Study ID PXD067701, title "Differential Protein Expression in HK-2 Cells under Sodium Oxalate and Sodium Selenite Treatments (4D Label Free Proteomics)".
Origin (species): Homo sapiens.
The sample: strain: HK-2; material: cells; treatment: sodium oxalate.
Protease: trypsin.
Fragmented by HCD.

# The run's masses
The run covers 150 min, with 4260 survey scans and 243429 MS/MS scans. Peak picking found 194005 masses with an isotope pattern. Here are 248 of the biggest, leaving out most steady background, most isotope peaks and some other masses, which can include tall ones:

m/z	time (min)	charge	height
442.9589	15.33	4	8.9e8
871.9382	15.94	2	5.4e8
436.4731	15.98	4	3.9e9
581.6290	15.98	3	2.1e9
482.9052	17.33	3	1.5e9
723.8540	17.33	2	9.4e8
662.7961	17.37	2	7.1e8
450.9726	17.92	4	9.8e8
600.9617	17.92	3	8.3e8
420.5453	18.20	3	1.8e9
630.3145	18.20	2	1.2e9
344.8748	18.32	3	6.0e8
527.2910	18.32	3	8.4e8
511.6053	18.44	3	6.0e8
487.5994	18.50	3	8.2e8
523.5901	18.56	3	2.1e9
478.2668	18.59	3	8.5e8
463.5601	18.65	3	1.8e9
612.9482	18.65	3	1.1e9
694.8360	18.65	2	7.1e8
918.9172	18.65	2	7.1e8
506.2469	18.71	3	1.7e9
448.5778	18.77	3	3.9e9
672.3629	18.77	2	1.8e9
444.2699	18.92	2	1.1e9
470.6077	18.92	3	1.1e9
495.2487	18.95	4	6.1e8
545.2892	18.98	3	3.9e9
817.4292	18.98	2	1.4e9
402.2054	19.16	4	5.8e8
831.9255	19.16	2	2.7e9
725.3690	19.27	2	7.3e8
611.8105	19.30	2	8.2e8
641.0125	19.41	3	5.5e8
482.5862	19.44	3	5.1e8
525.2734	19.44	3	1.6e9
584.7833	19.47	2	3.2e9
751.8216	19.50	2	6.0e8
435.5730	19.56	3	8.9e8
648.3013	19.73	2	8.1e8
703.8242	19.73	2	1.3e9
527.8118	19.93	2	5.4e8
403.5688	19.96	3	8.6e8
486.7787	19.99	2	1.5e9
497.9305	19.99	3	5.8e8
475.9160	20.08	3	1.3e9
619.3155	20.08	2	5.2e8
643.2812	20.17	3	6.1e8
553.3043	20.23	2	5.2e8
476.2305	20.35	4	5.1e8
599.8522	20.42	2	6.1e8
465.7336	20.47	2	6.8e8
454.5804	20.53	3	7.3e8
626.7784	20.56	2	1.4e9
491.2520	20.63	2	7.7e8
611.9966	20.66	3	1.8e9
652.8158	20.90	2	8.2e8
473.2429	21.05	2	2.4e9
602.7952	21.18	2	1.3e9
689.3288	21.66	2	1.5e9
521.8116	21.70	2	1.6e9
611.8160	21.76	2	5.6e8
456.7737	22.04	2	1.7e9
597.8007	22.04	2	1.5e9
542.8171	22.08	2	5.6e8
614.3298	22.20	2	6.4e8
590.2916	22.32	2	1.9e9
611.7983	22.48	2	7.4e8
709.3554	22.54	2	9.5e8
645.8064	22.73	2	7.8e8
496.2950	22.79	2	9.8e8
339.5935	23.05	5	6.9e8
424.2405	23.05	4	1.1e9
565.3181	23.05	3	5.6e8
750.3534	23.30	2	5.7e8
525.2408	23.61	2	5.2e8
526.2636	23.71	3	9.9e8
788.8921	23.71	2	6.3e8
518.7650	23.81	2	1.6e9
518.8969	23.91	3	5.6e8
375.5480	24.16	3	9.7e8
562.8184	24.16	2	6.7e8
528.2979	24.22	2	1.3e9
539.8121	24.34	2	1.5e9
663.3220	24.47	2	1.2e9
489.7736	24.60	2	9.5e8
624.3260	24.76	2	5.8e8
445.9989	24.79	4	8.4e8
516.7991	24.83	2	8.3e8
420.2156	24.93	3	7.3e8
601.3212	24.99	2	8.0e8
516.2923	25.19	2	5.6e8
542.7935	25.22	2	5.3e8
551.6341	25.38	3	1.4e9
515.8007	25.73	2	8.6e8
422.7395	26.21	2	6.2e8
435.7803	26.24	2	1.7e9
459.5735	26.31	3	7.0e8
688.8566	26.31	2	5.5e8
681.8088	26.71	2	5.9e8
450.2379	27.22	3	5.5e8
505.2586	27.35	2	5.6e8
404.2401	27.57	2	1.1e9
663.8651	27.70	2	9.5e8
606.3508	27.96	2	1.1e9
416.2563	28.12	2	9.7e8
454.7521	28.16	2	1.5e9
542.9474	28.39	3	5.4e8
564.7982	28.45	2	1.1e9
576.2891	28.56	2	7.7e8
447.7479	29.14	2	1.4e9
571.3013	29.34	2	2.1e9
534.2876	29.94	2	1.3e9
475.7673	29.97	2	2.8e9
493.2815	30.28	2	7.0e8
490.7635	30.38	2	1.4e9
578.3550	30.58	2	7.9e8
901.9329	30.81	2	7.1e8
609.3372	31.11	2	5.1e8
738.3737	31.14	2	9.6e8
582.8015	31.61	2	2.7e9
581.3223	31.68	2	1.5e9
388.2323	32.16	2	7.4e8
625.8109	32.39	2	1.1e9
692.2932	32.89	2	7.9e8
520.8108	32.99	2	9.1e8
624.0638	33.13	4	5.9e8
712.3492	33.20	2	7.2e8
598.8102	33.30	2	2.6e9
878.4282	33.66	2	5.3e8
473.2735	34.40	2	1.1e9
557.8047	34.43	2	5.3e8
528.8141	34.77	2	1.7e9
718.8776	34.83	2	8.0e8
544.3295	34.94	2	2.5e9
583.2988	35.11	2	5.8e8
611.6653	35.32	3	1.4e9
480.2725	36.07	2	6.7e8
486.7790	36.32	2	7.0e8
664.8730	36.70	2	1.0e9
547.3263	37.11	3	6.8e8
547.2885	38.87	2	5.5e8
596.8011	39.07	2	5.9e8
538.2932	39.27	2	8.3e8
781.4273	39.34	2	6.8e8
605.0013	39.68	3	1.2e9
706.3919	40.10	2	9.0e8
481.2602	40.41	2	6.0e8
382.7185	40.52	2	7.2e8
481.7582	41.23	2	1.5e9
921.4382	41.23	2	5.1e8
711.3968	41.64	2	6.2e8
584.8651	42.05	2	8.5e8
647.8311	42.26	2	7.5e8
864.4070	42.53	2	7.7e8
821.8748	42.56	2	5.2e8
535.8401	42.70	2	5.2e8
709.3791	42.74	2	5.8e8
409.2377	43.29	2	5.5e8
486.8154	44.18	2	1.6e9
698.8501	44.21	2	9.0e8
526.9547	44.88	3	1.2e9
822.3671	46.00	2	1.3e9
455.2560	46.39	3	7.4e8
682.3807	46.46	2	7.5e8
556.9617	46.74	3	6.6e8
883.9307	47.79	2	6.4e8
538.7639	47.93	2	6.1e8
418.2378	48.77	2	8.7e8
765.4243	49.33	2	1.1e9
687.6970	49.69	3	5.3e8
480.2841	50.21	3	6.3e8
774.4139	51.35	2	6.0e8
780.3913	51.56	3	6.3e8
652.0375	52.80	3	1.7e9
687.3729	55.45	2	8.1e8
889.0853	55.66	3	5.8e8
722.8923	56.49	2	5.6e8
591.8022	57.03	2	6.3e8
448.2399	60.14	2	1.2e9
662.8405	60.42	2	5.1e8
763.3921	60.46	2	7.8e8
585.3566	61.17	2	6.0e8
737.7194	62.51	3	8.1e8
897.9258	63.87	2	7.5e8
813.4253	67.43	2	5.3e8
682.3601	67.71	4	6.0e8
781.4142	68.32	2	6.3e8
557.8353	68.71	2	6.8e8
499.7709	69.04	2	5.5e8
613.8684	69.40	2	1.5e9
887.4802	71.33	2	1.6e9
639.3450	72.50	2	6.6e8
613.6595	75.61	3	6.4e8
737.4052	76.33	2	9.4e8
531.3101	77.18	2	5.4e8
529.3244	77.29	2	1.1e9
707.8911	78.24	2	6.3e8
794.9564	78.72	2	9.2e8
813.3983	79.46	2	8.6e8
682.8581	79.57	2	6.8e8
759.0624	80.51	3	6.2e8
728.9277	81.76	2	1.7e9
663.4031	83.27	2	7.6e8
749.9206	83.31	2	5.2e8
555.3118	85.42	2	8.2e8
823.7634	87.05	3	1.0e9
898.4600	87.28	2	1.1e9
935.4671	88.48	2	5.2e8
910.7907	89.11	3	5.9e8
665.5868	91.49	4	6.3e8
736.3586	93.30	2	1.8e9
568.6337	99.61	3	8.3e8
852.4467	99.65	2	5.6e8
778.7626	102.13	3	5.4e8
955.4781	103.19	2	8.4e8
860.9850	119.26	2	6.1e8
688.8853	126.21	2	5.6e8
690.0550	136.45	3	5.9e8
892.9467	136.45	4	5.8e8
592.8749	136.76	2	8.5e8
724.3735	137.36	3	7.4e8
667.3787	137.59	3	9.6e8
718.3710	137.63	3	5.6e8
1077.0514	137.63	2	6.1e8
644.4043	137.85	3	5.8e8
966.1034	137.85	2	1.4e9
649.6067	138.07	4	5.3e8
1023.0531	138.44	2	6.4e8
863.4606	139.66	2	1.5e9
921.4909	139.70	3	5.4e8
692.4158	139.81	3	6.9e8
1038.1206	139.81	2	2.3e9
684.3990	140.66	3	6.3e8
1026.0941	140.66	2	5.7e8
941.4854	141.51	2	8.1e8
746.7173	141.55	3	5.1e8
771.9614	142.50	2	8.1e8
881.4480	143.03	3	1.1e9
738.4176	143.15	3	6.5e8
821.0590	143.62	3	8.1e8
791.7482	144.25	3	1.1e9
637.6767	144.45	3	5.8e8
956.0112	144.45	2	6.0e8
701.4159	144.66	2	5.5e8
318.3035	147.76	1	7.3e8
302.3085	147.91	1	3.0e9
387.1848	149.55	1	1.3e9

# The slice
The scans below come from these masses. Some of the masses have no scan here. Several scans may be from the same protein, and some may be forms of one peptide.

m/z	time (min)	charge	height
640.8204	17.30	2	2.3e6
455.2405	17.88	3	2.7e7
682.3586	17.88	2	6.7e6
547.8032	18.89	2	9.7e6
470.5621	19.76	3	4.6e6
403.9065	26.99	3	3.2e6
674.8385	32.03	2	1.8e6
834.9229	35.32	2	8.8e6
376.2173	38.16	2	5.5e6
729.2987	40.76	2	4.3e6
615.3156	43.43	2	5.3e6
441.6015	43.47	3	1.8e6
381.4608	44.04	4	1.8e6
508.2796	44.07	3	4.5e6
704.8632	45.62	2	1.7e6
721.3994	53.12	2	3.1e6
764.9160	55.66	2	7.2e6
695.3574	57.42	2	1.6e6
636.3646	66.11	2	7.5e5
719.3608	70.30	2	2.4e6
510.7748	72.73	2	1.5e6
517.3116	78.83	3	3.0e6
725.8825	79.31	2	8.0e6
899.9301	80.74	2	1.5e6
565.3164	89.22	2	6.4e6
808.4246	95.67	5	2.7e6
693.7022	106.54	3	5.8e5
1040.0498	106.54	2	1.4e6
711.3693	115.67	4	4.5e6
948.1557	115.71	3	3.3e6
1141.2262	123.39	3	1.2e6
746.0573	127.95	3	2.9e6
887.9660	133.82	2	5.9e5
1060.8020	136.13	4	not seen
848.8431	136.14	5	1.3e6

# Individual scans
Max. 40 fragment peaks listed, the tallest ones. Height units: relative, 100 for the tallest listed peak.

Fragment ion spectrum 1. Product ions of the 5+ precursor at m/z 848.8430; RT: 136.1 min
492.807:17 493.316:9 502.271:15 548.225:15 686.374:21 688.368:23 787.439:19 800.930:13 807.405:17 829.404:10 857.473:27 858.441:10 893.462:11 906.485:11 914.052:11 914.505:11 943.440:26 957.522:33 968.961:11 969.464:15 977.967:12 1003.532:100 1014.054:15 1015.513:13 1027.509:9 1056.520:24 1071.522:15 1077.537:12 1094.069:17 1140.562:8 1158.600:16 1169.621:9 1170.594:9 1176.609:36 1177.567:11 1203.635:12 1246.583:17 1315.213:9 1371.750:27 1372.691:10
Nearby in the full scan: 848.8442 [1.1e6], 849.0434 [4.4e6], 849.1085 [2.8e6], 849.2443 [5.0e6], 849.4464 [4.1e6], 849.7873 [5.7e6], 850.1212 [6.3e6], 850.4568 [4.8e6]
Sequences that fit: {"C(pyrocam)KFEPPLFHPNVYPSGTVC(cam)LSILEEDKDWRPAITIK": 0.35}
Protein: SUMO-conjugating enzyme UBC9 (UBE2I, P63279), if the peptide is right
Matched peaks: 492.807 is y8(2+), 800.930 is y13(2+), 857.473 is y14(2+), 957.522 is y16(2+), 1014.054 is y17(2+), 1094.069 is y18(2+), 548.225 is b4, 977.967 is b17(2+), 1027.509 is b18(2+), 968.961 is b17-18(2+), 969.464 is b17-17(2+), 502.271 is internal KFEP

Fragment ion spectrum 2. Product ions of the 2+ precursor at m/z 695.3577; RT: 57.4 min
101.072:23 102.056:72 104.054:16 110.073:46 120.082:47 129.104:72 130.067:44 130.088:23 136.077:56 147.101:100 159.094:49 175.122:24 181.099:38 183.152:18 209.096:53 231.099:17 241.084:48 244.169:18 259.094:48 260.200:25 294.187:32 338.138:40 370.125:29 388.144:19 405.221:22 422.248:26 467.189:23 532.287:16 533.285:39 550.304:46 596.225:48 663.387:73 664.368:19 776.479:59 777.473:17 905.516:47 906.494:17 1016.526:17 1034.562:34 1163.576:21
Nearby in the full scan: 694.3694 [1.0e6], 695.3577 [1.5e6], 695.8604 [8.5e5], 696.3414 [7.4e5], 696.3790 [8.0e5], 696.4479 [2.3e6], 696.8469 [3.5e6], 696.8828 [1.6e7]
Sequences that fit: {"EPEEELLQQFK": 0.99}
Protein: Inner nuclear membrane protein Man1 (LEMD3, Q9Y2U8)
Matched peaks: 294.187 is y2, 422.248 is y3, 550.304 is y4, 663.387 is y5, 776.479 is y6, 905.516 is y7, 1034.562 is y8, 129.104 is y1-18, 130.088 is y1-17, 405.221 is y3-17, 533.285 is y4-17, 209.096 is b2-18, 338.138 is b3-18, 467.189 is b4-18, 596.225 is b5-18, 102.056 is a1, 231.099 is internal EE-28, 241.084 is internal EE-18, 259.094 is internal EE, 101.072 is immonium Q, 120.082 is immonium F

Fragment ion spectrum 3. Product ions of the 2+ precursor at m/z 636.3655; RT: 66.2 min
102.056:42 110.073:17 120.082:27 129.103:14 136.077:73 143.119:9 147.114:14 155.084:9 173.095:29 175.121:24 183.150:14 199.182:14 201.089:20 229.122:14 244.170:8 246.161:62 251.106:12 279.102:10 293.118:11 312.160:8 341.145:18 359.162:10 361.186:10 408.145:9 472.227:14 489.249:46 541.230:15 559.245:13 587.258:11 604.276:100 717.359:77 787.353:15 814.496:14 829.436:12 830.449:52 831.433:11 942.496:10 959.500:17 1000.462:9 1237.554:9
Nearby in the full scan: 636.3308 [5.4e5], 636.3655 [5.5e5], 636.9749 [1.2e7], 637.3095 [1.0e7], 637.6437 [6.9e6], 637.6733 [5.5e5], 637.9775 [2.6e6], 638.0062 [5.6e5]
Sequences that fit: {"EGATVVILNMPK": 0.75}
Protein: Protein AAR2 homolog (AAR2, Q9Y312), if the peptide is right
Matched peaks: 147.114 is y1, 244.170 is y2, 489.249 is y4, 814.496 is y7, 359.162 is b4, 129.103 is y1-18, 472.227 is y4-17, 341.145 is b4-18, 102.056 is a1

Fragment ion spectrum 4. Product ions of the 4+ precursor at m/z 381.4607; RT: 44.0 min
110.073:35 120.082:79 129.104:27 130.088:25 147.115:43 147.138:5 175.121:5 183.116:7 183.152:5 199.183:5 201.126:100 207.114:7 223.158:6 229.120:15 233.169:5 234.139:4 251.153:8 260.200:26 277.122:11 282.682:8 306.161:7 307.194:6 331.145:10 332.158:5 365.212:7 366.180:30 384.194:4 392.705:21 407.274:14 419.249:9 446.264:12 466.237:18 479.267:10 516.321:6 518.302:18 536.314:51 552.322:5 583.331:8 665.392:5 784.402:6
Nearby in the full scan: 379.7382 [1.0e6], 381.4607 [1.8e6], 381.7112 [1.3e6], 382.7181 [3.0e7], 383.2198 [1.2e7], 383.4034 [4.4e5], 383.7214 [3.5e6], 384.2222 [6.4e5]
Sequences that fit: {"DLHILFSNHGEIK": 0.99}
Protein: Lupus La protein (SSB, P05455)
Matched peaks: 147.115 is y1, 260.200 is y2, 446.264 is y4, 583.331 is y5, 784.402 is y7, 392.705 is y7(2+), 466.237 is y8(2+), 229.120 is b2, 366.180 is b3, 479.267 is b4, 129.104 is y1-18, 130.088 is y1-17, 384.194 is y7-17(2+), 201.126 is a2, 223.158 is internal LH-28, 251.153 is internal LH, 110.073 is immonium H, 120.082 is immonium F

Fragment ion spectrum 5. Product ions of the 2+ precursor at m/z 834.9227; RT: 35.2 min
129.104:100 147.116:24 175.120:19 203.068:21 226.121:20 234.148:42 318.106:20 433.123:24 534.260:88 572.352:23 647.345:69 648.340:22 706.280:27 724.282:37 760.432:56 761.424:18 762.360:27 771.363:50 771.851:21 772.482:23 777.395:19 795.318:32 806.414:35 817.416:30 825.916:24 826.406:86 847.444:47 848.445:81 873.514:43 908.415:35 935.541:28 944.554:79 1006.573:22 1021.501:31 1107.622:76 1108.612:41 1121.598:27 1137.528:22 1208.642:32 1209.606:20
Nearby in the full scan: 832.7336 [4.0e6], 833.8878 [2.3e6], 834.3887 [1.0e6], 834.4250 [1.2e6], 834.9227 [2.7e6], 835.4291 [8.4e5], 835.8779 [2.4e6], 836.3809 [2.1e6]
Sequences that fit: {"SGAGSTSDAYTVIQVGR": 0.90}
Protein: Rab11 family-interacting protein 5 (RAB11FIP5, Q9BXF6)
Matched peaks: 175.120 is y1, 572.352 is y5, 772.482 is y7, 935.541 is y8, 1006.573 is y9, 1121.598 is y10, 1208.642 is y11, 825.916 is precursor-18(2+), 826.406 is precursor-17(2+)

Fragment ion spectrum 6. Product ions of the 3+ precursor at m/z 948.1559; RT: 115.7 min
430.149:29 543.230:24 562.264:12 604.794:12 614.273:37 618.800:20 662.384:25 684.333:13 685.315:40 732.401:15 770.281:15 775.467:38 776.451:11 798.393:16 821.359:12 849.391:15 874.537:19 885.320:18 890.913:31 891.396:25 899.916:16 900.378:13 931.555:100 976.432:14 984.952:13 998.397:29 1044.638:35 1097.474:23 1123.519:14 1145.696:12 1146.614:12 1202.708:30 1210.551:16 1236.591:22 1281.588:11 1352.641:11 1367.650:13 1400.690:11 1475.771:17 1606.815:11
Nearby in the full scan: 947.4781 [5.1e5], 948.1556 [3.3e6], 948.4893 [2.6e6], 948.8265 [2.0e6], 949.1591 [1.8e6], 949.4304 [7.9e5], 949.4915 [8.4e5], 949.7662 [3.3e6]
Sequences that fit: {"MSTGPDIHHFIMGSEGTLGVITEATIK": 0.90}
Protein: Alkyldihydroxyacetonephosphate synthase, peroxisomal (AGPS, O00116)
Matched peaks: 662.384 is y6, 775.467 is y7, 874.537 is y8, 931.555 is y9, 1044.638 is y10, 1145.696 is y11, 1202.708 is y12, 1475.771 is y15, 1606.815 is y16, 976.432 is b9, 1123.519 is b10, 562.264 is b10(2+), 1236.591 is b11, 618.800 is b11(2+), 1367.650 is b12, 684.333 is b12(2+), 849.391 is b16(2+), 899.916 is b17(2+), 984.952 is b19(2+), 821.359 is b8-18, 890.913 is b17-18(2+)

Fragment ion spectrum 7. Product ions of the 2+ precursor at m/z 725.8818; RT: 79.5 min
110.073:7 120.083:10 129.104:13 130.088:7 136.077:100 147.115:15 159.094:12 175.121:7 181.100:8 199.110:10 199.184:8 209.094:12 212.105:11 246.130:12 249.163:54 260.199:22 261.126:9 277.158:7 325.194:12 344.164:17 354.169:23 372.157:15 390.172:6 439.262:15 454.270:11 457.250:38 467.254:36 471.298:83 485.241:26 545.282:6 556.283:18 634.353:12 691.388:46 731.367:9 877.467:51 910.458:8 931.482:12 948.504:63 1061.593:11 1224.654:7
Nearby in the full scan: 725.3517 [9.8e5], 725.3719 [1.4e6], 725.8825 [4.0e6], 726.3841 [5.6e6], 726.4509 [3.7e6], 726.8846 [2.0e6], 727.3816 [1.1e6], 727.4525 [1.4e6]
Sequences that fit: {"EPYIAWGYPNLK": 0.99}
Protein: Large ribosomal subunit protein uL30 (RPL7, P18124)
Matched peaks: 147.115 is y1, 260.199 is y2, 471.298 is y4, 691.388 is y6, 877.467 is y7, 948.504 is y8, 1061.593 is y9, 1224.654 is y10, 390.172 is b3, 129.104 is y1-18, 130.088 is y1-17, 454.270 is y4-17, 931.482 is y8-17, 209.094 is b2-18, 372.157 is b3-18, 485.241 is b4-18, 556.283 is b5-18, 199.110 is a2, 212.105 is internal PN, 249.163 is internal YI-28, 261.126 is internal PY, 277.158 is internal YI, 136.077 is immonium Y, 159.094 is immonium W

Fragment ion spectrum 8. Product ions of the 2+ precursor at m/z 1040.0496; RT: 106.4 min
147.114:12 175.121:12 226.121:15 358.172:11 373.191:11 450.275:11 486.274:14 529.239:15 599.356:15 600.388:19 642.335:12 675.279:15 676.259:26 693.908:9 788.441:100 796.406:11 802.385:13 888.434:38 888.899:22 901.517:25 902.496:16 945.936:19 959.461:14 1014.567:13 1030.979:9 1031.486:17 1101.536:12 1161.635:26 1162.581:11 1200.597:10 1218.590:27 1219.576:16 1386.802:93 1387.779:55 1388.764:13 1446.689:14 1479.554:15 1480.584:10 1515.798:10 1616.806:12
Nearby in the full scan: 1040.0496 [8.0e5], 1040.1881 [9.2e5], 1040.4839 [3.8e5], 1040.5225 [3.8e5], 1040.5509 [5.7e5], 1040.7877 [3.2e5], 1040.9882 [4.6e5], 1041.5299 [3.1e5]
Sequences that fit: {"GYAGNTEPQFIIPSC(cam)IAIK": 0.85}
Protein: Actin-related protein 3 (ACTR3, P61158)
Matched peaks: 147.114 is y1, 788.441 is y7, 901.517 is y8, 1386.802 is y12, 693.908 is y12(2+), 1515.798 is y13, 675.279 is b7-18, 676.259 is b7-17, 373.191 is internal PQF, 486.274 is internal PQFI, 642.335 is internal PSC(cam)IAI

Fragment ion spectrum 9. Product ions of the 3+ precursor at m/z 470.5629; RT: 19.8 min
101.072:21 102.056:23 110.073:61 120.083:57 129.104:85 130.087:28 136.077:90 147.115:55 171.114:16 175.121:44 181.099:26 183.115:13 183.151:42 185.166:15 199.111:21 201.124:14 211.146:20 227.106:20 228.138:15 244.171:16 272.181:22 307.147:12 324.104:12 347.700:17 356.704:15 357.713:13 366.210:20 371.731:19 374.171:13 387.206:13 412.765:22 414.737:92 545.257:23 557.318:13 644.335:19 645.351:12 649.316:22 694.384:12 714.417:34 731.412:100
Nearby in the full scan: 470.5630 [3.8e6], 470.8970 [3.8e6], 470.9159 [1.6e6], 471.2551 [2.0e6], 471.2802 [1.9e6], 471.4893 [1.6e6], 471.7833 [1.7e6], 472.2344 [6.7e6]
Sequences that fit: {"TPEFYQVC(cam)HTK": 0.30}
Protein: Actin-related protein 3 (ACTR3, P61158), if the peptide is right
Matched peaks: 147.115 is y1, 545.257 is y4, 199.111 is b2, 129.104 is y1-18, 130.087 is y1-17, 181.099 is b2-18, 171.114 is a2, 374.171 is internal PEF, 101.072 is immonium Q, 102.056 is immonium E, 110.073 is immonium H, 120.083 is immonium F, 136.077 is immonium Y

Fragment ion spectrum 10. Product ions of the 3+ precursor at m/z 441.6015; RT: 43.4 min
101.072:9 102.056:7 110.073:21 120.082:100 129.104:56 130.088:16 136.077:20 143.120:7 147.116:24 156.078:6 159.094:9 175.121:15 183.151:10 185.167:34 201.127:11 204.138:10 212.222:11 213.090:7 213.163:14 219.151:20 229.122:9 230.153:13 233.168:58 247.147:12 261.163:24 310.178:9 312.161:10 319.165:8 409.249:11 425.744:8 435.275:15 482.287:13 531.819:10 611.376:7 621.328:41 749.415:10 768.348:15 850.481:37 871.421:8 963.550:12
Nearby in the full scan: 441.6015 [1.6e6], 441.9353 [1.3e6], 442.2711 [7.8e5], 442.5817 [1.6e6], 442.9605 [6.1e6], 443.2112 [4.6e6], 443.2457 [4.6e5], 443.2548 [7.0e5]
Sequences that fit: {"LFVITKPDVYK": 0.99}
Protein: Nascent polypeptide-associated complex subunit alpha (NACA, Q13765) (or a close relative)
Matched peaks: 147.116 is y1, 310.178 is y2, 409.249 is y3, 621.328 is y5, 749.415 is y6, 850.481 is y7, 425.744 is y7(2+), 963.550 is y8, 482.287 is y8(2+), 531.819 is y9(2+), 261.163 is b2, 129.104 is y1-18, 130.088 is y1-17, 233.168 is a2, 185.167 is internal VI-28, 213.090 is internal PD, 213.163 is internal VI, 219.151 is internal FV-28, 230.153 is internal TK, 247.147 is internal FV, 312.161 is internal PDV, 120.082 is immonium F, 136.077 is immonium Y

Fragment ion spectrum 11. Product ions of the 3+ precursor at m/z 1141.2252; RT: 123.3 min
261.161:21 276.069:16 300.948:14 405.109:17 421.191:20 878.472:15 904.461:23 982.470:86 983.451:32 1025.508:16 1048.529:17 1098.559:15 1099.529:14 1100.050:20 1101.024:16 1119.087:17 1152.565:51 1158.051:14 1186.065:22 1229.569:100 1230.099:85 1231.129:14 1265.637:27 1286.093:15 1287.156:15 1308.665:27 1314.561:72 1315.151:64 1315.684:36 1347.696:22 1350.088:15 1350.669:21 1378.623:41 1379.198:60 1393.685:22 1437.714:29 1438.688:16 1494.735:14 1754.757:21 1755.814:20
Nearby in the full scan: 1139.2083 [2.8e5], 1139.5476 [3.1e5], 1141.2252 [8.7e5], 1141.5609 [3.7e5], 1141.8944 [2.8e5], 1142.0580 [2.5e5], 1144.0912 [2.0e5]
Sequences that fit: none found

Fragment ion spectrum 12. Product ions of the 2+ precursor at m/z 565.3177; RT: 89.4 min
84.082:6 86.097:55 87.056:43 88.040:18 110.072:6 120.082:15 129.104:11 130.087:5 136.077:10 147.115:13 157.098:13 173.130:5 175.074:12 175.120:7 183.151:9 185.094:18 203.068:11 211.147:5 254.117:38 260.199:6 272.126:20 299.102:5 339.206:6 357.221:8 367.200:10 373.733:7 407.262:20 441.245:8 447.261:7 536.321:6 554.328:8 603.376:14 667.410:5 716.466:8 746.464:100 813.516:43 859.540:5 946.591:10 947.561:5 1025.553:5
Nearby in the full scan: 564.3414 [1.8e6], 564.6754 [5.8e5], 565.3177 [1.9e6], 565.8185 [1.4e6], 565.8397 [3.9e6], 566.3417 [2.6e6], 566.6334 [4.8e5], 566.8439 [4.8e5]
Sequences that fit: {"DSNPLTEILK": 0.99}
Protein: Splicing factor 45 (RBM17, Q96I25)
Matched peaks: 147.115 is y1, 260.199 is y2, 603.376 is y5, 716.466 is y6, 813.516 is y7, 407.262 is y7(2+), 203.068 is b2, 129.104 is y1-18, 130.087 is y1-17, 299.102 is b3-18, 88.040 is a1, 175.074 is a2, 667.410 is internal PLTEIL, 84.082 is immonium K-17, 86.097 is immonium L/I, 87.056 is immonium N

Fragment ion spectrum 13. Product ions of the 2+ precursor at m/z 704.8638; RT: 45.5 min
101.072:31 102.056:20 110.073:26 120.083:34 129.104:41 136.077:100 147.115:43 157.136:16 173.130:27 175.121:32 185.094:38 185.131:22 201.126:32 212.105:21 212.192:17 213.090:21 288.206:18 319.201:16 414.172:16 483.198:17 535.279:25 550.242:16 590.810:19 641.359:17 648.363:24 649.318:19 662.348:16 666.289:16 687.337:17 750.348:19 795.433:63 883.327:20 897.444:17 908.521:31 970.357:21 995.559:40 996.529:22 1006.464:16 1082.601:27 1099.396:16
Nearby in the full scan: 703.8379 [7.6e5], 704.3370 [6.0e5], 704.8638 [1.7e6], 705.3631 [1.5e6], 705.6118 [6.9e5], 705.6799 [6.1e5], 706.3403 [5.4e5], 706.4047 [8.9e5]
Sequences that fit: {"DPNSSIFLTDTAK": 0.99}
Protein: Tryptophan--tRNA ligase, cytoplasmic (WARS1, P23381)
Matched peaks: 147.115 is y1, 319.201 is y3, 535.279 is y5, 648.363 is y6, 795.433 is y7, 908.521 is y8, 995.559 is y9, 1082.601 is y10, 213.090 is b2, 414.172 is b4, 129.104 is y1-18, 201.126 is y2-17, 483.198 is b5-18, 185.094 is a2, 120.083 is immonium F

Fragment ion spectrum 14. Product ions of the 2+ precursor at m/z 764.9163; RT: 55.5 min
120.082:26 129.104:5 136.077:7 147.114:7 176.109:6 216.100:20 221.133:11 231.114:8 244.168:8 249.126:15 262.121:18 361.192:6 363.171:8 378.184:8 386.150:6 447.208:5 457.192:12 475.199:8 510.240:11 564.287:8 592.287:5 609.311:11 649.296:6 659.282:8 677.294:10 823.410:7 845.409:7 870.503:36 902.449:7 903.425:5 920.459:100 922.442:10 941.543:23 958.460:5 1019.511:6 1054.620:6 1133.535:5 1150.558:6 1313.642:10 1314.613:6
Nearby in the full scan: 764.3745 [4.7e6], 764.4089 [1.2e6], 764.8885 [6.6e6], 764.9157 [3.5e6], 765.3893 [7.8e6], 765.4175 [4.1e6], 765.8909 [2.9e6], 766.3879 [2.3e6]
Sequences that fit: {"SMGGAAIAPPTSLVEK": 0.90}
Protein: Splicing factor 45 (RBM17, Q96I25)
Matched peaks: 147.114 is y1, 870.503 is y8, 941.543 is y9, 1054.620 is y10, 475.199 is b6, 129.104 is y1-18, 386.150 is b5-18, 457.192 is b6-18, 447.208 is a6

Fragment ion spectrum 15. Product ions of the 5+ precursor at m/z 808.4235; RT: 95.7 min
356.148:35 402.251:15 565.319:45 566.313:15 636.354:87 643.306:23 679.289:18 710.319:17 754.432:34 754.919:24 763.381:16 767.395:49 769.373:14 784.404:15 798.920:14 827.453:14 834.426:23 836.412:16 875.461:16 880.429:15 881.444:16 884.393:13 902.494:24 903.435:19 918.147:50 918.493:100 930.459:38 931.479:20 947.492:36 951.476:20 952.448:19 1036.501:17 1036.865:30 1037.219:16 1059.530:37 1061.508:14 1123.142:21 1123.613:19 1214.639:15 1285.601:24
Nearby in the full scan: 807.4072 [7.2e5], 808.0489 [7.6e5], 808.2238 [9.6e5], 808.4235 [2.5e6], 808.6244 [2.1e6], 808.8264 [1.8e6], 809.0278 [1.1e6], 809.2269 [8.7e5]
Sequences that fit: {"LC(cam)PHPLLRPPPSAAPQAILC(cam)HPSLQPEEYMAYVQR at M+1": 0.40, "LC(cam)PHPLLRPPPSAAPQAILC(cam)HPSLQ(deam)PEEYMAYVQR": 0.15}
The extra dalton could be deamidation or an isotope peak.
Protein: Protein OS-9 (OS9, Q13438), if the peptide is right
Matched peaks (first sequence): 402.251 is y3, 565.319 is y4, 636.354 is y5, 767.395 is y6, 930.459 is y7, 1285.601 is y10, 643.306 is y10(2+), 754.432 is b14(2+), 902.494 is b17(2+), 918.147 is b25(3+), 356.148 is internal PEE

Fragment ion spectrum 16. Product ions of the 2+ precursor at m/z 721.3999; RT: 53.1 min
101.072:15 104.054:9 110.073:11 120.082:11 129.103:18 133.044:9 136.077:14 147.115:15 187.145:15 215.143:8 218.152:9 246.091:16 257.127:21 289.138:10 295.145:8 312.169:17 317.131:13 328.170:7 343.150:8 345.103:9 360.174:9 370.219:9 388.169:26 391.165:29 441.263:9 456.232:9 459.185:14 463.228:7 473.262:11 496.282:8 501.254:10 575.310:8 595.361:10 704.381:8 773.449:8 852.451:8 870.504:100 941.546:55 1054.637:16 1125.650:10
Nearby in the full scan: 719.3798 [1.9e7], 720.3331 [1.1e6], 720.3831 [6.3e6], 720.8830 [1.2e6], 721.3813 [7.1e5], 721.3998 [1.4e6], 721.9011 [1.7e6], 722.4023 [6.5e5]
Against scan 14, the neutral mass is about 87.03 Da lighter. Shared peaks include that scan's y1, y8, y9 and y10. Shifted by that mass: scan 14's b6 to 388.169 (b5 here).
Sequences that fit: {"MGGAAIAPPTSLVEK": 0.99}
Protein: Splicing factor 45 (RBM17, Q96I25)
Matched peaks: 147.115 is y1, 773.449 is y7, 870.504 is y8, 941.546 is y9, 1054.637 is y10, 1125.650 is y11, 246.091 is b3, 317.131 is b4, 388.169 is b5, 501.254 is b6, 129.103 is y1-18, 289.138 is a4, 360.174 is a5, 473.262 is a6, 257.127 is internal GGAA, 496.282 is internal PPTSL, 104.054 is immonium M

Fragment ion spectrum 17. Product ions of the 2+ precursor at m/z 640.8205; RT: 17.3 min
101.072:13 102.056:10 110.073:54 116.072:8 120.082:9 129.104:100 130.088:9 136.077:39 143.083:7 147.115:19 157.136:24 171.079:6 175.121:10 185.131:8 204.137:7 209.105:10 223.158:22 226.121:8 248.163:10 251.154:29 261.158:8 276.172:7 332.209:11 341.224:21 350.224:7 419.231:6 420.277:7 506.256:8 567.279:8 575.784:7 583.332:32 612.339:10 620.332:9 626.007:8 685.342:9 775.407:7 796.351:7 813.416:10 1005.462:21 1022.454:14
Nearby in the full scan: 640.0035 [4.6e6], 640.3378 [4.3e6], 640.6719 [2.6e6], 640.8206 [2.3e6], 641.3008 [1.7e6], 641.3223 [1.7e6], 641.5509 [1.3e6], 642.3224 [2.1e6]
Sequences that fit: {"FKDDYPSSPPK": 0.99}
Protein: SUMO-conjugating enzyme UBC9 (UBE2I, P63279)
Matched peaks: 147.115 is y1, 341.224 is y3, 612.339 is y6, 775.407 is y7, 1005.462 is y9, 567.279 is y10(2+), 276.172 is b2, 129.104 is y1-18, 130.088 is y1-17, 120.082 is immonium F, 136.077 is immonium Y

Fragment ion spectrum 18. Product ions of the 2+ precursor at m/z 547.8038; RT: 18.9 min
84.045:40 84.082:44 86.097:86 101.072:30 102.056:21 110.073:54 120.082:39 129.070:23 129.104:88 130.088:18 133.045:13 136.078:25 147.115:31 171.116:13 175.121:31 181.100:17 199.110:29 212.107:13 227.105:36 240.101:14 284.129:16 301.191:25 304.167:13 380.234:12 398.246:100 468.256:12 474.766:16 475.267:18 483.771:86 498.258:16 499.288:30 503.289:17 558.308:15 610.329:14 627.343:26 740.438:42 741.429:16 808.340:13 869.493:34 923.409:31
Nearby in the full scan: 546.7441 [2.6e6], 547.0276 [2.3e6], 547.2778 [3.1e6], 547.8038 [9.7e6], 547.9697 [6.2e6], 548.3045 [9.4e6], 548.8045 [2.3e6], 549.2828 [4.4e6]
Sequences that fit: {"AGPELQTPPGK": 0.99}
Protein: Inner nuclear membrane protein Man1 (LEMD3, Q9Y2U8)
Matched peaks: 147.115 is y1, 301.191 is y3, 398.246 is y4, 499.288 is y5, 627.343 is y6, 740.438 is y7, 869.493 is y8, 483.771 is y9(2+), 468.256 is b5, 129.104 is y1-18, 130.088 is y1-17, 380.234 is y4-18, 610.329 is y6-17, 474.766 is y9-18(2+), 475.267 is y9-17(2+), 101.072 is a2, 171.116 is internal TP-28, 181.100 is internal TP-18, 199.110 is internal TP, 227.105 is internal PE, 284.129 is internal GPE, 84.045 is immonium E-18, 84.082 is immonium K-17, 86.097 is immonium L/I, 102.056 is immonium E

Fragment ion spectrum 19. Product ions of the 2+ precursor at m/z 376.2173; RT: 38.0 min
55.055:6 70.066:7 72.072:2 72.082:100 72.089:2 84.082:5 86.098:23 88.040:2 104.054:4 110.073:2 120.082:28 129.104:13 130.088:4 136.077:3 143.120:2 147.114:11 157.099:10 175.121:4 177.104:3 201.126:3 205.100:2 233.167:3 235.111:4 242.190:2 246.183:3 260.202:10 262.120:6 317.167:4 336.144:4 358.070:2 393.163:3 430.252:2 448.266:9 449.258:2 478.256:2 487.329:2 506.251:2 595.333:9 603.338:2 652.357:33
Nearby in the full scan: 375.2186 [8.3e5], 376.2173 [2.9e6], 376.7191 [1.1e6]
Sequences that fit: {"VGFGMLK": 0.99}
Protein: Alkyldihydroxyacetonephosphate synthase, peroxisomal (AGPS, O00116) (or a close relative)
Matched peaks: 147.114 is y1, 260.202 is y2, 448.266 is y4, 595.333 is y5, 652.357 is y6, 157.099 is b2, 130.088 is y1-17, 242.190 is y2-18, 430.252 is y4-18, 129.104 is a2, 177.104 is internal GF-28, 205.100 is internal GF, 262.120 is internal GFG, 336.144 is internal FGM, 393.163 is internal GFGM, 72.082 is immonium V, 84.082 is immonium K-17, 86.098 is immonium L/I, 104.054 is immonium M, 120.082 is immonium F

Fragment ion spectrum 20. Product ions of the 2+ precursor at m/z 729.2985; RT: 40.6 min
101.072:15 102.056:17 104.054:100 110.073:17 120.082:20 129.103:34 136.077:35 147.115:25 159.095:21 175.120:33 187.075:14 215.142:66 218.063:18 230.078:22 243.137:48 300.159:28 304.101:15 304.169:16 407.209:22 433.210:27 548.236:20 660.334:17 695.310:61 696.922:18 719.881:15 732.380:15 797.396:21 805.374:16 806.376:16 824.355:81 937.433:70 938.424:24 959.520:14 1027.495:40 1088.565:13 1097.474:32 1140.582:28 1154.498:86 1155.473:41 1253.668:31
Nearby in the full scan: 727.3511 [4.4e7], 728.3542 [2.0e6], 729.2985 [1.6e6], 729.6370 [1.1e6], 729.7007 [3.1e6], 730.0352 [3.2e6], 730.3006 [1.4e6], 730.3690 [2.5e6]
Sequences that fit: {"DGMGC(cam)LEFDEER": 0.99}
Protein: Core-binding factor subunit beta (CBFB, Q13951)
Matched peaks: 175.120 is y1, 304.169 is y2, 433.210 is y3, 548.236 is y4, 695.310 is y5, 824.355 is y6, 937.433 is y7, 1097.474 is y8, 1154.498 is y9, 304.101 is b3, 215.142 is internal LE-28, 218.063 is internal GC(cam), 243.137 is internal LE, 102.056 is immonium E, 104.054 is immonium M, 120.082 is immonium F

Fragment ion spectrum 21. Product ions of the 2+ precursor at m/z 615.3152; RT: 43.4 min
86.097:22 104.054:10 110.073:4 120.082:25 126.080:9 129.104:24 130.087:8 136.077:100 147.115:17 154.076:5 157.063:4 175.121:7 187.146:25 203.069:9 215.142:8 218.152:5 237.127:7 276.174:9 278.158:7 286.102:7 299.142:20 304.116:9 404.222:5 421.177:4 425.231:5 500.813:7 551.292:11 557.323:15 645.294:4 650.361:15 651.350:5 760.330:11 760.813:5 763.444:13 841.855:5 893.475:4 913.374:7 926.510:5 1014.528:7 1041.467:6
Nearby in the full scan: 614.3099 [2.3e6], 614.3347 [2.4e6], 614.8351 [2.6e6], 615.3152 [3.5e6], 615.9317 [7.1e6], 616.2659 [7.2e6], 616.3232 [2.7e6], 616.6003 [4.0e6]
Sequences that fit: {"SDTYIVFGEAK": 0.99}
Protein: Nascent polypeptide-associated complex subunit alpha (NACA, Q13765)
Matched peaks: 147.115 is y1, 218.152 is y2, 404.222 is y4, 551.292 is y5, 650.361 is y6, 763.444 is y7, 926.510 is y8, 203.069 is b2, 304.116 is b3, 129.104 is y1-18, 130.087 is y1-17, 286.102 is b3-18, 86.097 is immonium L/I, 120.082 is immonium F, 136.077 is immonium Y

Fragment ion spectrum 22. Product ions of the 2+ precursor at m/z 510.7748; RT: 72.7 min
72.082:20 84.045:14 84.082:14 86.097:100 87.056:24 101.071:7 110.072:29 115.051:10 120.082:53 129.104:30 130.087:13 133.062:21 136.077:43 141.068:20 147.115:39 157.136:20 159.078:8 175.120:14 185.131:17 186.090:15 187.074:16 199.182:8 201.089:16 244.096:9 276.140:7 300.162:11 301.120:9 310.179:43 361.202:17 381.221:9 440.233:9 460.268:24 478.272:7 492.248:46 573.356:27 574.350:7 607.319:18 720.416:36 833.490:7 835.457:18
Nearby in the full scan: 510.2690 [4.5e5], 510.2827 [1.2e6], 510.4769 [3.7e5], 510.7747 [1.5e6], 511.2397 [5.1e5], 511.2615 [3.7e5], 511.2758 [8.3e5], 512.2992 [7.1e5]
Sequences that fit: {"GGADFLVWR": 0.99}
Protein: Inner nuclear membrane protein Man1 (LEMD3, Q9Y2U8)
Matched peaks: 175.120 is y1, 361.202 is y2, 460.268 is y3, 573.356 is y4, 720.416 is y5, 835.457 is y6, 115.051 is b2, 186.090 is b3, 301.120 is b4, 87.056 is a2, 159.078 is internal AD-28, 187.074 is internal AD, 244.096 is internal GAD, 72.082 is immonium V, 86.097 is immonium L/I, 120.082 is immonium F

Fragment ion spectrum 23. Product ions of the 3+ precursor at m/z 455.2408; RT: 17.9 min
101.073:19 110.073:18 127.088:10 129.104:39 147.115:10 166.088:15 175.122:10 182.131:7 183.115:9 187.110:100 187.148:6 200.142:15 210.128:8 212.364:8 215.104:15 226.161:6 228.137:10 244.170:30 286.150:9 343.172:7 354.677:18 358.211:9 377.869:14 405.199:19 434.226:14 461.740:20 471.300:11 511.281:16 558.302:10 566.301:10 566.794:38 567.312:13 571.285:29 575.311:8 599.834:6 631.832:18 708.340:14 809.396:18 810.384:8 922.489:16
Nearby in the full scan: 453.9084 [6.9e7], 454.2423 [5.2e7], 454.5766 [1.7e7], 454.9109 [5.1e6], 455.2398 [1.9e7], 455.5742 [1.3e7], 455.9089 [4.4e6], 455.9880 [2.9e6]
Sequences that fit: {"DVQVITHHMQR": 0.99}
Protein: Actin-related protein 3 (ACTR3, P61158)
Matched peaks: 175.122 is y1, 434.226 is y3, 571.285 is y4, 708.340 is y5, 354.677 is y5(2+), 809.396 is y6, 405.199 is y6(2+), 922.489 is y7, 461.740 is y7(2+), 511.281 is y8(2+), 575.311 is y9(2+), 215.104 is b2, 343.172 is b3, 286.150 is y2-17, 566.301 is y9-18(2+), 566.794 is y9-17(2+), 187.110 is a2, 200.142 is internal VQ-28, 228.137 is internal VQ, 101.073 is immonium Q, 110.073 is immonium H

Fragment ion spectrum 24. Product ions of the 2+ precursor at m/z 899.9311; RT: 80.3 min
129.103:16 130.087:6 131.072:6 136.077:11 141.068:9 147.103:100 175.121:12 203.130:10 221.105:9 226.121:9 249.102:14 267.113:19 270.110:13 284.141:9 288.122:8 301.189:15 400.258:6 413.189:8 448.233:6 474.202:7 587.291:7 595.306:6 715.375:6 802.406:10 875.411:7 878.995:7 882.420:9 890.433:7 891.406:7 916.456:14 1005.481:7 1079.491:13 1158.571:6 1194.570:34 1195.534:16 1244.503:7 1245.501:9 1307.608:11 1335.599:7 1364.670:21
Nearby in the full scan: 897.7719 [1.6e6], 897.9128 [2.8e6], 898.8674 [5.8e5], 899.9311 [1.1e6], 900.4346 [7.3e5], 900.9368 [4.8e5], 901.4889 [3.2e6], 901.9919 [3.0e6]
Sequences that fit: {"GTEFGIDYNSWEVGPK": 0.99}
Protein: Protein AAR2 homolog (AAR2, Q9Y312)
Matched peaks: 301.189 is y3, 400.258 is y4, 715.375 is y6, 802.406 is y7, 916.456 is y8, 1194.570 is y10, 1307.608 is y11, 1364.670 is y12, 288.122 is b3, 129.103 is y1-18, 130.087 is y1-17, 141.068 is b2-18, 270.110 is b3-18, 474.202 is b5-18, 587.291 is b6-18, 891.406 is precursor-17(2+), 136.077 is immonium Y

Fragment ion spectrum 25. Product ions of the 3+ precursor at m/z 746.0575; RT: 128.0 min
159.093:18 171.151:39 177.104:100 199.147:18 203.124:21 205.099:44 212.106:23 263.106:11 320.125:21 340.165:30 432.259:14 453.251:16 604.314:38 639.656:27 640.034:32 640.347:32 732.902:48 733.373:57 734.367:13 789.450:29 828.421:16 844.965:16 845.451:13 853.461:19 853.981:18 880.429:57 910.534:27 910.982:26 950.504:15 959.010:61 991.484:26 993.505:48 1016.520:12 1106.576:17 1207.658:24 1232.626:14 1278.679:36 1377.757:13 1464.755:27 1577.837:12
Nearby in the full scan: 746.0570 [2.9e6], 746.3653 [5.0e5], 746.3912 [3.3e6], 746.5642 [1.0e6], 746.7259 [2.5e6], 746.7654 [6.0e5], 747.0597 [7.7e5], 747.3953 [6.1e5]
Sequences that fit: {"GFDPNQLSVATLLFEGDREK": 0.99}
Protein: Alkyldihydroxyacetonephosphate synthase, peroxisomal (AGPS, O00116)
Matched peaks: 432.259 is y3, 604.314 is y5, 880.429 is y7, 993.505 is y8, 1106.576 is y9, 1278.679 is y11, 1377.757 is y12, 1464.755 is y13, 732.902 is y13(2+), 1577.837 is y14, 853.461 is y15(2+), 959.010 is y17(2+), 1016.520 is y18(2+), 205.099 is b2, 320.125 is b3, 950.504 is y17-17(2+), 177.104 is a2, 212.106 is internal PN, 263.106 is internal FD, 340.165 is internal PNQ, 453.251 is internal PNQL

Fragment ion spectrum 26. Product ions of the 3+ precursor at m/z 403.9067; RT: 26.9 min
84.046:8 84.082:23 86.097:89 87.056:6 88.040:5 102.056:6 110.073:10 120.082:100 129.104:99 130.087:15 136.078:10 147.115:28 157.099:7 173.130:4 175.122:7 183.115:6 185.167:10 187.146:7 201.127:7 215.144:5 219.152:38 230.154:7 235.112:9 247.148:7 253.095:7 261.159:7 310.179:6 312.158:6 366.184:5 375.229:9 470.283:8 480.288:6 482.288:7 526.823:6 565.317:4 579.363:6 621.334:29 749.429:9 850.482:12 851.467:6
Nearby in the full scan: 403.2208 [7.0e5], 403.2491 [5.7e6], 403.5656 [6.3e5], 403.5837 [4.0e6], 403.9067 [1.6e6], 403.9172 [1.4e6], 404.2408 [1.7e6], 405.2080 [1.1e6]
Compared with scan 10, this peptide measures about 113.08 Da lighter. Recurring here: that scan's y1, y2, y5, y6, y7 and y8(2+).
Sequences that fit: {"FVITKPDVYK": 0.99}
Protein: Nascent polypeptide-associated complex subunit alpha (NACA, Q13765) (or a close relative)
Matched peaks: 147.115 is y1, 310.179 is y2, 621.334 is y5, 749.429 is y6, 850.482 is y7, 482.288 is y8(2+), 247.148 is b2, 129.104 is y1-18, 130.087 is y1-17, 219.152 is a2, 187.146 is internal IT-28, 215.144 is internal IT, 230.154 is internal TK, 312.158 is internal PDV, 84.082 is immonium K-17, 86.097 is immonium L/I, 88.040 is immonium D, 120.082 is immonium F, 136.078 is immonium Y

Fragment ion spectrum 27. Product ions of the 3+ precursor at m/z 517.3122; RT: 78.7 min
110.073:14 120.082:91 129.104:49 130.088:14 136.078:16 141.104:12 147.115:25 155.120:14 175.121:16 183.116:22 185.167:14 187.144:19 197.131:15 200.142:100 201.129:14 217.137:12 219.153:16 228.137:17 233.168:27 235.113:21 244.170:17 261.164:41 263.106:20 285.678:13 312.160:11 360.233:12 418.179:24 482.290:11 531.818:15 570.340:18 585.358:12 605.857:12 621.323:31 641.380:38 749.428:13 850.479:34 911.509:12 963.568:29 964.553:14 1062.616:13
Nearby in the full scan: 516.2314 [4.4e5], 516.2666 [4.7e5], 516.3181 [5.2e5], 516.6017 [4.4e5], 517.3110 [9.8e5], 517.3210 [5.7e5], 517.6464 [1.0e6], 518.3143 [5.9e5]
Compared with scan 10, the neutral mass is about 227.13 Da heavier. Recurring here: that scan's y1, y5, y6, y7, y8, y8(2+) and y9(2+).
Sequences that fit: {"NILFVITKPDVYK": 0.99}
Protein: Nascent polypeptide-associated complex subunit alpha (NACA, Q13765) (or a close relative)
Matched peaks: 147.115 is y1, 621.323 is y5, 749.428 is y6, 850.479 is y7, 963.568 is y8, 482.290 is y8(2+), 531.818 is y9(2+), 228.137 is b2, 129.104 is y1-18, 130.088 is y1-17, 570.340 is b5-17, 200.142 is a2, 233.168 is internal LF-28, 261.164 is internal LF, 312.160 is internal PDV, 360.233 is internal LFV, 120.082 is immonium F, 136.078 is immonium Y

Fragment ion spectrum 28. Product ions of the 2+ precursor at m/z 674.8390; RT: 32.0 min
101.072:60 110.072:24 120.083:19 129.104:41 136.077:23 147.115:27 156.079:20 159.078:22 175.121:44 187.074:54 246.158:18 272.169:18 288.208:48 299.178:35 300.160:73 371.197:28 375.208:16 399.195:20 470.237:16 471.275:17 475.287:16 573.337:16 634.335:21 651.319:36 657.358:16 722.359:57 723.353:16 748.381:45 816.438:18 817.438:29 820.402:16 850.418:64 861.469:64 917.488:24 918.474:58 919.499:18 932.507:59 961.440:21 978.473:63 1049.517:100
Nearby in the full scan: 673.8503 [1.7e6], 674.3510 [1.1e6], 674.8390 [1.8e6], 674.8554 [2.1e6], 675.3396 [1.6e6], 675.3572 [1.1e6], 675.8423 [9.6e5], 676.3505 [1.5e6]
Sequences that fit: {"DALAQQAFEEAR": 0.99}
Protein: Core-binding factor subunit beta (CBFB, Q13951)
Matched peaks: 175.121 is y1, 246.158 is y2, 375.208 is y3, 651.319 is y5, 722.359 is y6, 850.418 is y7, 978.473 is y8, 1049.517 is y9, 187.074 is b2, 300.160 is b3, 371.197 is b4, 961.440 is y8-17, 159.078 is a2, 101.072 is immonium Q, 120.083 is immonium F

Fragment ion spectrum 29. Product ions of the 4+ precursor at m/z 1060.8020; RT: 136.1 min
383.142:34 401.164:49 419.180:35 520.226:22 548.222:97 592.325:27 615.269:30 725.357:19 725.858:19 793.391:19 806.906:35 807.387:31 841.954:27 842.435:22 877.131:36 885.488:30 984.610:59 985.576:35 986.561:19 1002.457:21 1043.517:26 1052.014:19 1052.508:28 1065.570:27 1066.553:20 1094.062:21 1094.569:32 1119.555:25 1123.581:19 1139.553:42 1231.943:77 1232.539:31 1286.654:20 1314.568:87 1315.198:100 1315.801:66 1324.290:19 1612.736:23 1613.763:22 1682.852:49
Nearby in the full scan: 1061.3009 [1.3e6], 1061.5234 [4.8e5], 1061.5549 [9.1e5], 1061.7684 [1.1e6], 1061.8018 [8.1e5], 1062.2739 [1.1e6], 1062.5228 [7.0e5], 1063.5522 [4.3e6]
Sequences that fit: {"C(pyrocam)KFEPPLFHPNVYPSGTVC(cam)LSILEEDKDWRPAITIK": 0.40}
Protein: SUMO-conjugating enzyme UBC9 (UBE2I, P63279), if the peptide is right
Matched peaks: 984.610 is y8, 1094.062 is y18(2+), 419.180 is b3, 548.222 is b4, 1002.457 is b8, 1139.553 is b9, 725.357 is b12(2+), 1612.736 is b13, 806.906 is b13(2+), 401.164 is b3-18, 520.226 is a4, 592.325 is internal PPLFH, 725.858 is b12(2+) iso1, 1094.569 is y18(2+) iso1

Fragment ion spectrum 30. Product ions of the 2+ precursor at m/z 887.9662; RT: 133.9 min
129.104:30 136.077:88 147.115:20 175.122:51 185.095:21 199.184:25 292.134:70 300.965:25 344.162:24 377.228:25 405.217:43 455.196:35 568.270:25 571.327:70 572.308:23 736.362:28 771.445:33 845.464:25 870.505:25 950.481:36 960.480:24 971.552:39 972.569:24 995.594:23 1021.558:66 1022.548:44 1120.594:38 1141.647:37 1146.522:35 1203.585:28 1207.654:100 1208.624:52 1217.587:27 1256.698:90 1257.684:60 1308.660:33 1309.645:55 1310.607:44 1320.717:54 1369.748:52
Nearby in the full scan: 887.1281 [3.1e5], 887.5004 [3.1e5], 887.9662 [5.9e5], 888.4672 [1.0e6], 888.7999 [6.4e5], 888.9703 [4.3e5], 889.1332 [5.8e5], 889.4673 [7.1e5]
Sequences that fit: {"DPNQLSVATLLFEGDR": 0.75}
Protein: Alkyldihydroxyacetonephosphate synthase, peroxisomal (AGPS, O00116), if the peptide is right
Matched peaks: 175.122 is y1, 736.362 is y6, 950.481 is y8, 1120.594 is y10, 1207.654 is y11, 1320.717 is y12, 455.196 is b4, 568.270 is b5, 185.095 is a2

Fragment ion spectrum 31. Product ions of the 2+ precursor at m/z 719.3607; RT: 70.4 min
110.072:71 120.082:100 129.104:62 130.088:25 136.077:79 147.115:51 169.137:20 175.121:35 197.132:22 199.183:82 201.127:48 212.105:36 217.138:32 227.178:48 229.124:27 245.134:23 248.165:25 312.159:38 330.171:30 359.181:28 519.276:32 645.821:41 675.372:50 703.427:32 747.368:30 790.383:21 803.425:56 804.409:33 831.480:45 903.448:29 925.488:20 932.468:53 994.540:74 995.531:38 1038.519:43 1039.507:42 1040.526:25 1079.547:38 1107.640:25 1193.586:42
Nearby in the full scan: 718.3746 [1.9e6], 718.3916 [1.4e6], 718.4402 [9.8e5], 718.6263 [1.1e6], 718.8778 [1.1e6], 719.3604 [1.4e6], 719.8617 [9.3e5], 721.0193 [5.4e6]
Sequences that fit: {"FPNFEQGVAC(cam)LR": 0.99}
Protein: Alkyldihydroxyacetonephosphate synthase, peroxisomal (AGPS, O00116)
Matched peaks: 175.121 is y1, 519.276 is y4, 675.372 is y6, 803.425 is y7, 932.468 is y8, 1079.547 is y9, 1193.586 is y10, 645.821 is y11(2+), 245.134 is b2, 359.181 is b3, 217.138 is a2, 120.082 is immonium F

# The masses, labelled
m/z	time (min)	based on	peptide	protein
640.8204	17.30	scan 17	FKDDYPSSPPK	UBE2I
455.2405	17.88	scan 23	DVQVITHHMQR	ACTR3
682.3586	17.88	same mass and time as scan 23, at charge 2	DVQVITHHMQR	ACTR3
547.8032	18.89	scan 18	AGPELQTPPGK	LEMD3
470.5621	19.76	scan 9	TPEFYQVC(cam)HTK (only a guess)	ACTR3, if the peptide is right
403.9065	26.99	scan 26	FVITKPDVYK	NACA (or a close relative)
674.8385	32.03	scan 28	DALAQQAFEEAR	CBFB
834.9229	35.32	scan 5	SGAGSTSDAYTVIQVGR	RAB11FIP5
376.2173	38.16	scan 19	VGFGMLK	AGPS (or a close relative)
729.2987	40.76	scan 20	DGMGC(cam)LEFDEER	CBFB
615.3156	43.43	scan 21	SDTYIVFGEAK	NACA
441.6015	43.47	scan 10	LFVITKPDVYK	NACA (or a close relative)
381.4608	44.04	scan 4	DLHILFSNHGEIK	SSB
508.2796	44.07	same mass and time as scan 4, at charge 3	DLHILFSNHGEIK	SSB
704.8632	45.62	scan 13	DPNSSIFLTDTAK	WARS1
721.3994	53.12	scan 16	MGGAAIAPPTSLVEK	RBM17
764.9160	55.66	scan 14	SMGGAAIAPPTSLVEK	RBM17
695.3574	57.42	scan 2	EPEEELLQQFK	LEMD3
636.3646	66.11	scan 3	EGATVVILNMPK (uncertain)	AAR2, if the peptide is right
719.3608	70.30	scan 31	FPNFEQGVAC(cam)LR	AGPS
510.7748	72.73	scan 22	GGADFLVWR	LEMD3
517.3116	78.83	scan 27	NILFVITKPDVYK	NACA (or a close relative)
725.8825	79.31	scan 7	EPYIAWGYPNLK	RPL7
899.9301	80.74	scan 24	GTEFGIDYNSWEVGPK	AAR2
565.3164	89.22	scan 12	DSNPLTEILK	RBM17
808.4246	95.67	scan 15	LC(cam)PHPLLRPPPSAAPQAILC(cam)HPSLQPEEYMAYVQR at M+1 (only a guess)	OS9, if the peptide is right
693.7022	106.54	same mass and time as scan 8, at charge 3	GYAGNTEPQFIIPSC(cam)IAIK	ACTR3
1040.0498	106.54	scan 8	GYAGNTEPQFIIPSC(cam)IAIK	ACTR3
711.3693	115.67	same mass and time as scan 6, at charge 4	MSTGPDIHHFIMGSEGTLGVITEATIK	AGPS
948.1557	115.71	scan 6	MSTGPDIHHFIMGSEGTLGVITEATIK	AGPS
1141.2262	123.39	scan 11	no label	-
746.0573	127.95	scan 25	GFDPNQLSVATLLFEGDREK	AGPS
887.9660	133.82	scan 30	DPNQLSVATLLFEGDR (uncertain)	AGPS, if the peptide is right
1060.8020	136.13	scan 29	C(pyrocam)KFEPPLFHPNVYPSGTVC(cam)LSILEEDKDWRPAITIK (only a guess)	UBE2I, if the peptide is right
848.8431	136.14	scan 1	C(pyrocam)KFEPPLFHPNVYPSGTVC(cam)LSILEEDKDWRPAITIK (only a guess)	UBE2I, if the peptide is right

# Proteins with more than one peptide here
- Scans 2, 18 and 22: 3 peptides of Inner nuclear membrane protein Man1 (LEMD3, Q9Y2U8). These scans cover residues 203-213, 448-458 and 738-746 of its 911 residues.
- Scans 6, 19, 25 and 31: 4 peptides of Alkyldihydroxyacetonephosphate synthase, peroxisomal (AGPS, O00116). These scans cover residues 354-380, 395-406, 457-476 and 634-640 of its 658 residues. 1 of the peptides could also come from a close relative. Scan 30 may belong here too.
- Scans 8 and 23: 2 peptides of Actin-related protein 3 (ACTR3, P61158). These scans cover residues 20-38 and 364-374 of its 418 residues. Scan 9 may belong here too.
- Scans 10, 21, 26 and 27: 4 peptides of Nascent polypeptide-associated complex subunit alpha (NACA, Q13765). These scans cover residues 101-113 and 117-127 of its 215 residues. 3 of the peptides could also come from a close relative.
- Scans 12, 14 and 16: 3 peptides of Splicing factor 45 (RBM17, Q96I25). These scans cover residues 169-184 and 292-301 of its 401 residues.
- Scans 20 and 28: 2 peptides of Core-binding factor subunit beta (CBFB, Q13951). These scans cover residues 120-131 and 136-147 of its 182 residues.